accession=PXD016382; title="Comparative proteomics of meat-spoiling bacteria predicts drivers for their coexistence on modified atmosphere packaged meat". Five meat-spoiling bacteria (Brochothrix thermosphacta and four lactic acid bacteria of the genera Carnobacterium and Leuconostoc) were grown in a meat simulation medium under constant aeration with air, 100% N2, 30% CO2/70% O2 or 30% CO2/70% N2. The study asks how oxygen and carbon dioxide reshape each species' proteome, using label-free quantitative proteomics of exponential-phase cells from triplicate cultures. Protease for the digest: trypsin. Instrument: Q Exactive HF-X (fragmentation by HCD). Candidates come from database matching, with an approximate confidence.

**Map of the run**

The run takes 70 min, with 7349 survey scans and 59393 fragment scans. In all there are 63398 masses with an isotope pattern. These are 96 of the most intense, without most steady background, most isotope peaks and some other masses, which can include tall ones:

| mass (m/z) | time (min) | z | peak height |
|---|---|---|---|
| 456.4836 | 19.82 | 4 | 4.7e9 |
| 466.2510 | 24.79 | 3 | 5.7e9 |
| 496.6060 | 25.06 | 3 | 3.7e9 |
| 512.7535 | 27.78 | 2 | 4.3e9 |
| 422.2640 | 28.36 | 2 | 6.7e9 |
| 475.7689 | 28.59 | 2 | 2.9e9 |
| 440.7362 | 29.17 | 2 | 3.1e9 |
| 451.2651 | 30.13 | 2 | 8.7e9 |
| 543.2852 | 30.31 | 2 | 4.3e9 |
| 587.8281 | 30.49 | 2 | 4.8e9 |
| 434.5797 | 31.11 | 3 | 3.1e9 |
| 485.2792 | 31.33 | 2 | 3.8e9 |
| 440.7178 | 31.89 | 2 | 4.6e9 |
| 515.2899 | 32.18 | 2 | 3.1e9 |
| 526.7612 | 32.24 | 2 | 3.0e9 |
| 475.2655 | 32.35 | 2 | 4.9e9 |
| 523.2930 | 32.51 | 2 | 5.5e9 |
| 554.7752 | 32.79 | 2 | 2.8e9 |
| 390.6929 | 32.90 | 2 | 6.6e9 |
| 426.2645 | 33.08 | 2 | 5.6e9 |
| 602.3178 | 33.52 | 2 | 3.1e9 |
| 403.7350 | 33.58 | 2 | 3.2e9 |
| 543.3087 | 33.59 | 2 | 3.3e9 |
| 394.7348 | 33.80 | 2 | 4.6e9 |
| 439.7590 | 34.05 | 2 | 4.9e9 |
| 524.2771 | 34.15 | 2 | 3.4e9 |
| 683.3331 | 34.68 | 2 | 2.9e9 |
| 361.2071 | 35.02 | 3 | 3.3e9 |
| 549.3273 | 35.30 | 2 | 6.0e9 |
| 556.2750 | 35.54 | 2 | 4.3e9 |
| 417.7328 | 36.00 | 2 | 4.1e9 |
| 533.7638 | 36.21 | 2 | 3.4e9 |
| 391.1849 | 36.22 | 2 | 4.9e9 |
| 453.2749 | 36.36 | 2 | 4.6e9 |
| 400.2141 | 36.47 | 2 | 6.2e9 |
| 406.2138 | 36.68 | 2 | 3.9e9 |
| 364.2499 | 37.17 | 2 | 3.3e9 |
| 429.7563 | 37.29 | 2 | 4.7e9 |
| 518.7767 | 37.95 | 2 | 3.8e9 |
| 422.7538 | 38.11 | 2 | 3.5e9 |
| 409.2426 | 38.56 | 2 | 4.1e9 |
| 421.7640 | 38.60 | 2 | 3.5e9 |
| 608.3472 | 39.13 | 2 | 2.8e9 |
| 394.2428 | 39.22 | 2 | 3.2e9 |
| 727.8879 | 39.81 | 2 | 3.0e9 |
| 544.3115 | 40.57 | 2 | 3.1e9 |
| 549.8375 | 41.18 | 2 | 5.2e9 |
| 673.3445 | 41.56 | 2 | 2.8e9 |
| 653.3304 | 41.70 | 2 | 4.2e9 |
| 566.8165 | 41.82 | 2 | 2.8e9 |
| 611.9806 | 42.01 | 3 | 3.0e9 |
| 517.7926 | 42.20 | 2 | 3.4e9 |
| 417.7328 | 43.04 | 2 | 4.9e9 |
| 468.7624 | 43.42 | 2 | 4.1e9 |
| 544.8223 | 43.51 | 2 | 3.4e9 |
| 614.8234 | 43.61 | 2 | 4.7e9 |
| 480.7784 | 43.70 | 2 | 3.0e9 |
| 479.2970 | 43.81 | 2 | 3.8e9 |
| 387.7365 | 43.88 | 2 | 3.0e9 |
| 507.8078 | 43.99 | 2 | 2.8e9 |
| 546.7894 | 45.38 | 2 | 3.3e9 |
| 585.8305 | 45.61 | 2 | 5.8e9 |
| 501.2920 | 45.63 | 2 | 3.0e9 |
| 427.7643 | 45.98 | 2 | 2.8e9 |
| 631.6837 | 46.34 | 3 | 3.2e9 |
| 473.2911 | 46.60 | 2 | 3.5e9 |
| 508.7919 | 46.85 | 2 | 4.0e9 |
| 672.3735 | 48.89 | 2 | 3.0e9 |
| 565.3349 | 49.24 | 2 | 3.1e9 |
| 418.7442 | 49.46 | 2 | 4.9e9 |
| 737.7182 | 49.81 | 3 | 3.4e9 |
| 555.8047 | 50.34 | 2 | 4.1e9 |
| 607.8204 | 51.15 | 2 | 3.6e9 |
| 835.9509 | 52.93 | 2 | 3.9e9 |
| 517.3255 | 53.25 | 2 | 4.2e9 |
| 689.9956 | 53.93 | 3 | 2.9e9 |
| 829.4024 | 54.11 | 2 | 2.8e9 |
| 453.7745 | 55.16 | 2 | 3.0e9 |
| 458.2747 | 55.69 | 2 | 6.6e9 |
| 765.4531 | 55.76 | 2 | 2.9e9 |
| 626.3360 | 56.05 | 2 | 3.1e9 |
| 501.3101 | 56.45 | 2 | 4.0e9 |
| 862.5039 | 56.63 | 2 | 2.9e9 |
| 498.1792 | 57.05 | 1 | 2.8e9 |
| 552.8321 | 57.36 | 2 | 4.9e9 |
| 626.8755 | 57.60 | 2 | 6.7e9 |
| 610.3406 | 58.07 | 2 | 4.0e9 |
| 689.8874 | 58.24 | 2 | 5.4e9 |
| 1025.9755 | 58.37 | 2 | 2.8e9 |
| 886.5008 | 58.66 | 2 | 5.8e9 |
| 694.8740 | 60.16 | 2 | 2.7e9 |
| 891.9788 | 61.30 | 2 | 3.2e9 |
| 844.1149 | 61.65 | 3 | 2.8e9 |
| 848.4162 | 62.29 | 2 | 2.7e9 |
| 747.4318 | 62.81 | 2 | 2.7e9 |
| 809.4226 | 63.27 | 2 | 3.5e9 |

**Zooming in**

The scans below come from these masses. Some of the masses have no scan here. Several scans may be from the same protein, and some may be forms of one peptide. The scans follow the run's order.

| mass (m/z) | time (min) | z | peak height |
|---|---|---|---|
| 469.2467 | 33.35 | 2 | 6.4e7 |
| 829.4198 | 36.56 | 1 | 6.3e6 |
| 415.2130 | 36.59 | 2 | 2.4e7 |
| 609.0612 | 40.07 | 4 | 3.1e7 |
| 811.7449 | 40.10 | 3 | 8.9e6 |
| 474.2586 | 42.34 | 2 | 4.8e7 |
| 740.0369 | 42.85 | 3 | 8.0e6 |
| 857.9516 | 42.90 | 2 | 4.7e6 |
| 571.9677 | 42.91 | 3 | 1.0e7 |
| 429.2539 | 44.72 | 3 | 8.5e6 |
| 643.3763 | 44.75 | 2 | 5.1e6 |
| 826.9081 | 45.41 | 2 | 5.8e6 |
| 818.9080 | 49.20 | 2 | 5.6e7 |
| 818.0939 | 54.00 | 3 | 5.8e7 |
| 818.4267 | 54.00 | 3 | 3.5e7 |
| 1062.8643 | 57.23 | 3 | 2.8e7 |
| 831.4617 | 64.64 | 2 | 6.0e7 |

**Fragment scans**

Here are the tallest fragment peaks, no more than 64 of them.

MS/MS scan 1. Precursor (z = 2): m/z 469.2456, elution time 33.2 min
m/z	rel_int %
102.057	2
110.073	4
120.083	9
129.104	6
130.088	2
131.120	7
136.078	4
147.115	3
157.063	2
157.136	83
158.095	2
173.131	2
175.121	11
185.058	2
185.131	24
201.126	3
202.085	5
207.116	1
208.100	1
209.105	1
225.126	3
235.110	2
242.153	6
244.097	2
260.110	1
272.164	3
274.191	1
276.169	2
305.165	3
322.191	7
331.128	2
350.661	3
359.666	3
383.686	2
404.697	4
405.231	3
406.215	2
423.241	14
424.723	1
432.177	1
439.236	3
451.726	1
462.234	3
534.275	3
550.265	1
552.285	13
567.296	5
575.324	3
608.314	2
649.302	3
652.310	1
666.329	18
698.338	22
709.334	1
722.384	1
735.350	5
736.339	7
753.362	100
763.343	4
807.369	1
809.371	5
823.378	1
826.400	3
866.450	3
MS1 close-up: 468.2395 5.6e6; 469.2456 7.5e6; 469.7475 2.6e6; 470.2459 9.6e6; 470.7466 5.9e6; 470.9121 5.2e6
Leading candidate: ALSNETFR
Confidence in the match: 0.99
Source protein: Glycerol-3-phosphate dehydrogenase [NAD(P)+] (gpsA, A0ABM9V2T0)
Annotation: 102.06 immonium E, 120.08 immonium F, 157.14 a2, 158.10 y1-NH3, 173.13 LS-CO internal, 175.12 y1, 185.13 b2, 201.13 LS internal, 202.09 SN internal, 244.10 NE internal, 272.16 b3, 305.17 y2-NH3, 322.19 y2, 331.13 SNE internal, 405.23 y3-H2O, 406.22 y3-NH3, 423.24 y3, 424.72 y7-H2O 2+, 432.18 SNET internal, 534.28 y4-H2O, 552.29 y4, 649.30 y5-NH3, 666.33 y5, 735.35 y6-H2O, 736.34 y6-NH3, 753.36 y6, 866.45 y7

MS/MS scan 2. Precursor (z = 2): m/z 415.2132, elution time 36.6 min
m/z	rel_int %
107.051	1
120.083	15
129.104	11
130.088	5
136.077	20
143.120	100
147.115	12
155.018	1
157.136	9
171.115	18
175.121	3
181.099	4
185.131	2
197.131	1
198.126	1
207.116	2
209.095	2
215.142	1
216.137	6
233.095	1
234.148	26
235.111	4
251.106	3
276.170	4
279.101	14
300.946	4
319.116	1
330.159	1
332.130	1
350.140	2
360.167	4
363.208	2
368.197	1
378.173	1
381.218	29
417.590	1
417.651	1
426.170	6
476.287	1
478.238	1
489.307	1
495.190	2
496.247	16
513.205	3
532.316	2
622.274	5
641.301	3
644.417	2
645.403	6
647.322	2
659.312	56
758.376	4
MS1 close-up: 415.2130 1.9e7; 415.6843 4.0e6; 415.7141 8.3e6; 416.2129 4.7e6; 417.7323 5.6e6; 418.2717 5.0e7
Leading candidate: AVYDFSK
Confidence in the match: 0.99
Source protein: Glycerol-3-phosphate dehydrogenase [NAD(P)+] (gpsA, A0ABM9V2T0)
Annotation: 120.08 immonium F, 129.10 y1-H2O, 130.09 y1-NH3, 136.08 immonium Y, 143.12 a2, 147.12 y1, 171.12 b2, 207.12 FS-CO internal, 216.14 y2-H2O, 234.15 y2, 235.11 FS internal, 251.11 YD-CO internal, 279.10 YD internal, 330.16 y5 2+, 332.13 DFS-H2O internal, 350.14 DFS internal, 363.21 y3-H2O, 378.17 VYD internal, 381.22 y3, 426.17 YDF internal, 478.24 y4-H2O, 496.25 y4, 513.21 YDFS internal, 641.30 y5-H2O, 659.31 y5, 758.38 y6

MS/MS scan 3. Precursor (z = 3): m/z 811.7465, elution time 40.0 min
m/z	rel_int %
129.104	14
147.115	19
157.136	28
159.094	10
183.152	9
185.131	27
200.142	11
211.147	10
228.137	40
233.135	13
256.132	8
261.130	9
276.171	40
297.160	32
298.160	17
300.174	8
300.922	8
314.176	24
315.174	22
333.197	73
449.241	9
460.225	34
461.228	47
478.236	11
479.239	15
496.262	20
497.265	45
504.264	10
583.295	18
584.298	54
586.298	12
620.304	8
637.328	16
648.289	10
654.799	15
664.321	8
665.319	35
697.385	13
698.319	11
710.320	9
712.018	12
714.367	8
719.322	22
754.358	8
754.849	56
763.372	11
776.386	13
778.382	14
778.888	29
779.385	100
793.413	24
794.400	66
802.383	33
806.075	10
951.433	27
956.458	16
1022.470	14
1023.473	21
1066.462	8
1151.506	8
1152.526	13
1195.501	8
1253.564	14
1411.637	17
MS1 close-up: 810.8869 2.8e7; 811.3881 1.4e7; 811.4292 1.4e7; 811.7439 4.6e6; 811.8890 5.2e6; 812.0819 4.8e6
Leading candidate: LWTHNLNQVEEINQQHTNSK
Confidence in the match: 0.90
Source protein: Glycerol-3-phosphate dehydrogenase [NAD(P)+] (gpsA, A0ABM9V2T0)
Annotation: 129.10 y1-H2O, 147.12 y1, 159.09 immonium W, 300.17 b2, 449.24 y4, 504.26 b8 2+, 586.30 y5, 664.32 y11 2+, 712.02 y18 3+, 714.37 y6, 806.08 prec-NH3 3+, 956.46 y8
Probable second peptide in the scan: IPSATEAGMTAAEDTR, charge 2, m/z 810.89; its peaks: 211.15 b2, 276.17 y2, 763.37 y7, 951.43 y9, 1022.47 y10, 1151.51 y11

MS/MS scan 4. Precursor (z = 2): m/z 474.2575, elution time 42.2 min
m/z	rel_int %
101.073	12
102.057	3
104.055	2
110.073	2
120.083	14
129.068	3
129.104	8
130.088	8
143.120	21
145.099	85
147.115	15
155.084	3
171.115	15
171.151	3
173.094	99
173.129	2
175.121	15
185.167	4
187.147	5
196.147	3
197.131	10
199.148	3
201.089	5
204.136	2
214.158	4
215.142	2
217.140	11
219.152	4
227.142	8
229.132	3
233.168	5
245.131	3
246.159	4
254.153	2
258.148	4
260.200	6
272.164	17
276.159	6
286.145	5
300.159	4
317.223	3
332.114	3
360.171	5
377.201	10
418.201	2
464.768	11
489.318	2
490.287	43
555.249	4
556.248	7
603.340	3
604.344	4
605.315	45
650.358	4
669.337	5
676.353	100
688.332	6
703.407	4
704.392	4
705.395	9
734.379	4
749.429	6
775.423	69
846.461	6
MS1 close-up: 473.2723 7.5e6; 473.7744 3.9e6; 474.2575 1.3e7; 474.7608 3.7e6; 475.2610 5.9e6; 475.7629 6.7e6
Leading candidate: TAVADLMAR
Confidence in the match: 0.99
Source protein: Glycerol-3-phosphate dehydrogenase [NAD(P)+] (gpsA, A0ABM9V2T0)
Annotation: 104.06 immonium M, 143.12 AV-CO internal, 145.10 a2, 155.08 b2-H2O, 171.12 AV internal, 173.09 b2, 175.12 y1, 229.13 y2-NH3, 246.16 y2, 254.15 b3-H2O, 272.16 b3, 286.15 VAD internal, 300.16 ADL internal, 360.17 y3-NH3, 377.20 y3, 490.29 y4, 605.32 y5, 676.35 y6, 775.42 y7, 846.46 y8

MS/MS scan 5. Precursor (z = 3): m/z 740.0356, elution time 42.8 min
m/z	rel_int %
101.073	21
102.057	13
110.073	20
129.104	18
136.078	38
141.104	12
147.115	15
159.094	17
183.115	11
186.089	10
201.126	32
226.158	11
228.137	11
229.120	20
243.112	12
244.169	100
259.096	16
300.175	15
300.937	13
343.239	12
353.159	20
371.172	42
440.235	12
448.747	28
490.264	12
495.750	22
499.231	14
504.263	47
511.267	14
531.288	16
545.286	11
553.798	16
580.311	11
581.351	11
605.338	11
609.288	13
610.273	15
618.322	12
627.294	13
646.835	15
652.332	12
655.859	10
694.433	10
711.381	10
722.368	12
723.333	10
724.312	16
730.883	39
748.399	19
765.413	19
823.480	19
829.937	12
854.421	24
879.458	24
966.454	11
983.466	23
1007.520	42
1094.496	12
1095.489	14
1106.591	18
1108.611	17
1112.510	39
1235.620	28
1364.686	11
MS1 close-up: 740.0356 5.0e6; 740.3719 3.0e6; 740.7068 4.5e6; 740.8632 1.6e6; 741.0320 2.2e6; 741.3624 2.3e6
Relative to scan 3, this peptide measures about 215.13 Da lighter. Recurring here: that scan's b2 and b8 2+. Shifted by that mass: that scan's y5 to 371.17 (y3 here), y6 to 499.23 (y4 here).
Leading candidate: LWTHNLNQVEEINQQHTN
Confidence in the match: 0.99
Source protein: Glycerol-3-phosphate dehydrogenase [NAD(P)+] (gpsA, A0ABM9V2T0)
Annotation: 101.07 immonium Q, 102.06 immonium E, 110.07 immonium H, 159.09 immonium W, 186.09 y3 2+, 201.13 VE-CO internal, 228.14 NL internal, 229.12 VE internal, 243.11 NQ internal, 259.10 EE internal, 300.18 b2, 353.16 y3-H2O, 371.17 y3, 440.24 b7 2+, 495.75 b8-NH3 2+, 499.23 y4, 504.26 b8 2+, 545.29 b9-NH3 2+, 553.80 b9 2+, 609.29 y5-H2O, 610.27 y5-NH3, 618.32 b10 2+, 627.29 y5, 652.33 b5, 723.33 y6-H2O, 724.31 y6-NH3, 765.41 b6, 854.42 y7, 879.46 b7, 983.47 y8, 1007.52 b8, 1094.50 y9-H2O, 1095.49 y9-NH3, 1106.59 b9, 1112.51 y9, 1235.62 b10, 1364.69 b11

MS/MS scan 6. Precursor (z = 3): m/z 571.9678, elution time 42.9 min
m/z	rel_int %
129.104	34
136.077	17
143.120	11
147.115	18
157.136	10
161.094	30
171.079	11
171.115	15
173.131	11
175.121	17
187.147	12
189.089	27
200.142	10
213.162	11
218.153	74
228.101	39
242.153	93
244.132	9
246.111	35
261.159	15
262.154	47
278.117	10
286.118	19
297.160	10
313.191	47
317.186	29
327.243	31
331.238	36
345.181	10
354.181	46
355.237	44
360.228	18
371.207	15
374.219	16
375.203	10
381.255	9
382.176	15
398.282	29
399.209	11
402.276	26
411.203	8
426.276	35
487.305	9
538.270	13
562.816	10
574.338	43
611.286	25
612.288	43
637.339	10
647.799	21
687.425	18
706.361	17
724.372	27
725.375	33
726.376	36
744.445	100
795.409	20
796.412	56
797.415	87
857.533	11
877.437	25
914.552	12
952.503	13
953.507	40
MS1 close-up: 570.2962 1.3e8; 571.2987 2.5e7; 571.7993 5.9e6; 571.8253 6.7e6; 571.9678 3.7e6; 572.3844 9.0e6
Leading candidate: HDLTAVSIGSSDELAAK
Confidence in the match: 0.90
Source protein: a variant or close relative of Glycerol-3-phosphate dehydrogenase [NAD(P)+] (gpsA, A0ABM9V2T0)
Annotation: 129.10 y1-H2O, 147.12 y1, 200.14 y2-H2O, 218.15 y2, 402.28 y4, 538.27 b5, 637.34 b6, 706.36 b7-H2O, 724.37 b7, 877.44 y9
Probable second peptide in the scan: GGNGLGLSIAQR, charge 2, m/z 571.83; its peaks: 175.12 y1, 286.12 b4, 374.22 y3, 487.31 y4, 574.34 y5, 687.43 y6, 744.45 y7, 857.53 y8, 914.55 y9

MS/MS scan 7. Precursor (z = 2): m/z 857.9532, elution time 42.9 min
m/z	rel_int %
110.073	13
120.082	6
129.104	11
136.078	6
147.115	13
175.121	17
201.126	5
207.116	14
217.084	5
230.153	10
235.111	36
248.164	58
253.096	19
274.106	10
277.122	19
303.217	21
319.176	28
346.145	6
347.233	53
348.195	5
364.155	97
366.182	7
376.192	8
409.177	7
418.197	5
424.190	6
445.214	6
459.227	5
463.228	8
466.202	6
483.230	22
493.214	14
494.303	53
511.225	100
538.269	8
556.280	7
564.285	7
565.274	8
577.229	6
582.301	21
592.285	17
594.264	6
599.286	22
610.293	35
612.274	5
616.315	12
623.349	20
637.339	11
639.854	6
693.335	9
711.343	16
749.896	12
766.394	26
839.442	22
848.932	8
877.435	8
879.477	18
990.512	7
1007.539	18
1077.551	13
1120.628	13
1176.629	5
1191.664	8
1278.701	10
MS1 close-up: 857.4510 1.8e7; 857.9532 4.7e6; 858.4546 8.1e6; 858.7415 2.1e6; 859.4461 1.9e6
Leading candidate: HDLTAVSIGSSDELAAK with an M+1 precursor
Confidence in the match: 0.90
Source protein: a variant or close relative of Glycerol-3-phosphate dehydrogenase [NAD(P)+] (gpsA, A0ABM9V2T0)
Annotation: 110.07 immonium H, 129.10 y1-H2O, 147.12 y1, 201.13 y2-NH3, 253.10 b2, 366.18 b3, 538.27 b5, 592.29 b12 2+, 637.34 b6, 848.93 prec-NH3 2+, 877.44 y9, 990.51 y10, 1077.55 y11, 1176.63 y12

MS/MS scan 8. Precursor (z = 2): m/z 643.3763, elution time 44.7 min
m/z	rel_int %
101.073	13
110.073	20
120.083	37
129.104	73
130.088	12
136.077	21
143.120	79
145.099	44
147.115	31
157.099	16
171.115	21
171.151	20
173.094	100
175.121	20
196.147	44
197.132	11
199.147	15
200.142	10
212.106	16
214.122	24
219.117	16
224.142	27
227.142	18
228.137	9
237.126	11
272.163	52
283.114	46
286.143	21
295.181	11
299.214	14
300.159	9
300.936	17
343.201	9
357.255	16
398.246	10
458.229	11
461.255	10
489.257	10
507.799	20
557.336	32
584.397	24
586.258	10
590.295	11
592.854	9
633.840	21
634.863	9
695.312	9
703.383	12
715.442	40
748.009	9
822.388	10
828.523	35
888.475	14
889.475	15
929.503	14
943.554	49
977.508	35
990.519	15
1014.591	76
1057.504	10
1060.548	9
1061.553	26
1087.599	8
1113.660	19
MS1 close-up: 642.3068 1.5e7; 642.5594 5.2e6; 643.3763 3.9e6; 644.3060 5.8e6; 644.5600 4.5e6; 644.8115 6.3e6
Against scan 4, this peptide measures about 338.24 Da heavier. Shared peaks include that scan's b2 and b3. Moved by the same mass: scan 4's y2 to 584.40 (y5 here), y3 to 715.44 (y6 here), y4 to 828.52 (y7 here), y5 to 943.55 (y8 here), y6 to 1014.59 (y9 here).
Leading candidate: TAVADLMARPLK
Confidence in the match: 0.99
Source protein: Glycerol-3-phosphate dehydrogenase [NAD(P)+] (gpsA, A0ABM9V2T0)
Annotation: 129.10 y1-H2O, 130.09 y1-NH3, 143.12 AV-CO internal, 145.10 a2, 147.12 y1, 171.12 AV internal, 173.09 b2, 272.16 b3, 286.14 VAD internal, 300.16 ADL internal, 343.20 b4, 357.26 y3, 458.23 b5, 507.80 y9 2+, 557.34 y10 2+, 584.40 y5, 592.85 y11 2+, 634.86 prec-NH3 2+, 715.44 y6, 828.52 y7, 929.50 b9, 943.55 y8, 1014.59 y9, 1113.66 y10

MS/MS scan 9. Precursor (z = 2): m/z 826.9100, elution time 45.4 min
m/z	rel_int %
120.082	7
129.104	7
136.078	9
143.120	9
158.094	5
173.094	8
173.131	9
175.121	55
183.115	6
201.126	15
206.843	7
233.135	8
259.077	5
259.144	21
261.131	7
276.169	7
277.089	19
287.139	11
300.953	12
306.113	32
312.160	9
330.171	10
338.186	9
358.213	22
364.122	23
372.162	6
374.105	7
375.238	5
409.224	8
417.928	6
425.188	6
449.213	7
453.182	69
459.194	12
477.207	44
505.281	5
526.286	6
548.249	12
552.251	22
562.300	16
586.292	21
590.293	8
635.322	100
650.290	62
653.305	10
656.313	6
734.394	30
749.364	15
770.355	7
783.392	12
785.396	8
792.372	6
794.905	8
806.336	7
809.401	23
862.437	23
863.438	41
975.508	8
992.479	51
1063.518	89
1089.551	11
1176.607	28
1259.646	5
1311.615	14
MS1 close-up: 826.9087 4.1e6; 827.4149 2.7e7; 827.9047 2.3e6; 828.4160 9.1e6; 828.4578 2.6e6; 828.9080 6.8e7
Leading candidate: ISEM[Oxidation]IAEEVPEAYR
Confidence in the match: 0.99
Source protein: Glycerol-3-phosphate dehydrogenase [NAD(P)+] (gpsA, A0ABM9V2T0)
Annotation: 136.08 immonium Y, 158.09 y1-NH3, 173.13 a2, 175.12 y1, 183.12 b2-H2O, 201.13 b2, 233.14 M[Oxidation]I-CO internal, 259.08 EM[Oxidation]-H2O internal, 261.13 M[Oxidation]I internal, 277.09 EM[Oxidation] internal, 312.16 b3-H2O, 330.17 b3, 338.19 y2, 364.12 SEM[Oxidation] internal, 409.22 y3, 449.21 a4, 459.19 b4-H2O, 477.21 b4, 562.30 a5, 590.29 b5, 635.32 y5, 734.39 y6, 794.91 prec-CH4SO 2+, 863.44 y7, 992.48 y8, 1063.52 y9, 1176.61 y10, 1259.65 y11-CH4SO

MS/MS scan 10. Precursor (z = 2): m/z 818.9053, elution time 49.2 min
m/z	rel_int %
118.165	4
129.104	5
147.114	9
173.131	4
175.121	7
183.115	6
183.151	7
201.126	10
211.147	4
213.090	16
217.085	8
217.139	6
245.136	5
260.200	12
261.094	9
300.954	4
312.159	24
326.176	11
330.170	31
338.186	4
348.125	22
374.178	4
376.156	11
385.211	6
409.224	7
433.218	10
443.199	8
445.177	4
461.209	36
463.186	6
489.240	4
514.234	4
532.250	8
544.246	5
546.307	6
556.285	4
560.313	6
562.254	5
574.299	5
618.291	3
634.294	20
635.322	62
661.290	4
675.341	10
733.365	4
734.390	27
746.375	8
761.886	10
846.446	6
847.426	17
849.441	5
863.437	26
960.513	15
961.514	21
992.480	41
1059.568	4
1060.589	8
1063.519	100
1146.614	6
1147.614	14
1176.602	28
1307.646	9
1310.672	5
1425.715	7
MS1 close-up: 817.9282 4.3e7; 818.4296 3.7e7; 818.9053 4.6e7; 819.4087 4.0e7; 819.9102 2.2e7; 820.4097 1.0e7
Against scan 9, the neutral mass is about 16.01 Da lighter. The peaks in common include scan 9's y2, y3, y5, y6, y7, y8, y9 and y10. Moved by the same mass: that scan's b4 to 461.21.
Leading candidate: ISEMIAEEVPEAYR
Confidence in the match: 0.99
Source protein: Glycerol-3-phosphate dehydrogenase [NAD(P)+] (gpsA, A0ABM9V2T0)
Annotation: 173.13 a2, 175.12 y1, 183.12 b2-H2O, 201.13 b2, 217.09 SE internal, 217.14 MI-CO internal, 245.14 MI internal, 261.09 EM internal, 312.16 b3-H2O, 330.17 b3, 338.19 y2, 348.13 SEM internal, 374.18 EMI internal, 409.22 y3, 433.22 a4, 443.20 b4-H2O, 461.21 b4, 556.29 b5-H2O, 574.30 b5, 618.29 y5-NH3, 635.32 y5, 734.39 y6, 863.44 y7, 992.48 y8, 1063.52 y9, 1176.60 y10, 1307.65 y11
Probable second peptide in the scan: LPDYSVITADNADIK, charge 2, m/z 817.93; its peaks: 147.11 y1, 211.15 b2, 260.20 y2, 326.18 b3, 489.24 b4, 560.31 y5, 675.34 b6, 746.38 y7, 847.43 y8, 960.51 b9, 1146.61 y11

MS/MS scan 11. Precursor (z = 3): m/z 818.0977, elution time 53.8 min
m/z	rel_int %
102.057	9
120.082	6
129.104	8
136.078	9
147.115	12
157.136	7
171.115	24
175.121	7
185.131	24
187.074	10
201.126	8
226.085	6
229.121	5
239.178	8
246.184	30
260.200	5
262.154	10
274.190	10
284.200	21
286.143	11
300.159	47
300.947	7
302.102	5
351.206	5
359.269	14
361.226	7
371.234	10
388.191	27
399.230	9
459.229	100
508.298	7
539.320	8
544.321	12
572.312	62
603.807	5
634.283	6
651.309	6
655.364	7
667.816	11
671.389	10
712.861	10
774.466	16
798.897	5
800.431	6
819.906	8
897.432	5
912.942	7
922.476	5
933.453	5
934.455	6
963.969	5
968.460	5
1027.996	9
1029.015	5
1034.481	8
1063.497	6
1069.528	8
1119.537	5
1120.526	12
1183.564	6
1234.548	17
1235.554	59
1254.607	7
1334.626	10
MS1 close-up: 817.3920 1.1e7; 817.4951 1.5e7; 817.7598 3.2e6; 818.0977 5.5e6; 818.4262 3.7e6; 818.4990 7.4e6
Leading candidate: IAVLGAGSWGTALANTAAENGHDVR with an M+1 precursor
Confidence in the match: 0.90
Source protein: Glycerol-3-phosphate dehydrogenase [NAD(P)+] (gpsA, A0ABM9V2T0)
Annotation: 102.06 immonium E, 157.14 a2, 175.12 y1, 185.13 b2, 274.19 y2, 284.20 b3, 798.90 y16 2+, 897.43 y8, 963.97 y19 2+, 968.46 y9, 1028.00 y21 2+, 1069.53 y10, 1183.56 y11, 1254.61 y12

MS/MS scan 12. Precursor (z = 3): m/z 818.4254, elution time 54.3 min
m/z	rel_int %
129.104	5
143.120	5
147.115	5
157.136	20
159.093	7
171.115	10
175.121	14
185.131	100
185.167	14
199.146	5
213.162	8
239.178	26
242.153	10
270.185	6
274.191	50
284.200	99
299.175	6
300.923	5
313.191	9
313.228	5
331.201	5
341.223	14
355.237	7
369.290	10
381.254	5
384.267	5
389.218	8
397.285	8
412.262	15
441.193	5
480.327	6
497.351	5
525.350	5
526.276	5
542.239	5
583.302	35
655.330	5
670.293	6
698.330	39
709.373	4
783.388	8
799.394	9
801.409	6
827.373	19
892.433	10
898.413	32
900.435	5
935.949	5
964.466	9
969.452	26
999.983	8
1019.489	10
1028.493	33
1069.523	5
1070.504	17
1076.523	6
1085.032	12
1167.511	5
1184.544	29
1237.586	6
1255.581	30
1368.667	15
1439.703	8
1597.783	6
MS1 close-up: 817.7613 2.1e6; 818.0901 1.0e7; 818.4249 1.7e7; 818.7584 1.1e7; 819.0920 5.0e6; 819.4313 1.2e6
Leading candidate: IAVLGAGSWGTALANTAAEN[Deamidated]GHDVR with an M+1 precursor
Confidence in the match: 0.90
Source protein: Glycerol-3-phosphate dehydrogenase [NAD(P)+] (gpsA, A0ABM9V2T0)
Annotation: 143.12 AV-CO internal, 157.14 a2, 159.09 immonium W, 171.12 AV internal, 175.12 y1, 185.13 b2, 185.17 VL-CO internal, 213.16 VL internal, 242.15 LGA internal, 270.19 VLG internal, 274.19 y2, 284.20 b3, 299.18 LAN internal, 341.22 AVLG internal, 369.29 a4, 389.22 y3, 397.29 b4, 441.19 y8-NH3 2+, 497.35 a6, 525.35 b6, 526.28 y4, 583.30 y5, 698.33 y6, 799.39 y16 2+, 827.37 y7, 892.43 y17 2+, 898.41 y8, 935.95 y18 2+, 964.47 y19 2+, 969.45 y9, 999.98 y20 2+, 1019.49 y21-H2O 2+, 1028.49 y21 2+, 1070.50 y10, 1076.52 y22-NH3 2+, 1085.03 y22 2+, 1167.51 y11-NH3, 1184.54 y11, 1255.58 y12, 1368.67 y13, 1439.70 y14, 1597.78 y16

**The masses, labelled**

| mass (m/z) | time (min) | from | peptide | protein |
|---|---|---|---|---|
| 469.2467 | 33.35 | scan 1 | ALSNETFR | gpsA |
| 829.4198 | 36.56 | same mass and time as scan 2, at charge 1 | AVYDFSK | gpsA |
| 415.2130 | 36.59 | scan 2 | AVYDFSK | gpsA |
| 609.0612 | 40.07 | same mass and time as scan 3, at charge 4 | LWTHNLNQVEEINQQHTNSK | gpsA |
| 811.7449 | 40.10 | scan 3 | LWTHNLNQVEEINQQHTNSK | gpsA |
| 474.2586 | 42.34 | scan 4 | TAVADLMAR | gpsA |
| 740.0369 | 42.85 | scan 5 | LWTHNLNQVEEINQQHTN | gpsA |
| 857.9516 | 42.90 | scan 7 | HDLTAVSIGSSDELAAK with an M+1 precursor | a variant or close relative of gpsA |
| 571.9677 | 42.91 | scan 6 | HDLTAVSIGSSDELAAK | a variant or close relative of gpsA |
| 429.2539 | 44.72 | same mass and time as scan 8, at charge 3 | TAVADLMARPLK | gpsA |
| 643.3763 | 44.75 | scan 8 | TAVADLMARPLK | gpsA |
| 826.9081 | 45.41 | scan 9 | ISEM[Oxidation]IAEEVPEAYR | gpsA |
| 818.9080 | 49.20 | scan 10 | ISEMIAEEVPEAYR | gpsA |
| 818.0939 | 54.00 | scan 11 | IAVLGAGSWGTALANTAAENGHDVR with an M+1 precursor | gpsA |
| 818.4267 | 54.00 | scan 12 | IAVLGAGSWGTALANTAAEN[Deamidated]GHDVR with an M+1 precursor | gpsA |
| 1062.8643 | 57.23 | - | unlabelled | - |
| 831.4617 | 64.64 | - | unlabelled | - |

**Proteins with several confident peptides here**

- Scans 1, 2, 3, 4, 5, 6, 7, 8, 9, 10, 11 and 12: 9 peptides of Glycerol-3-phosphate dehydrogenase [NAD(P)+] (gpsA, A0ABM9V2T0) or of its close relatives.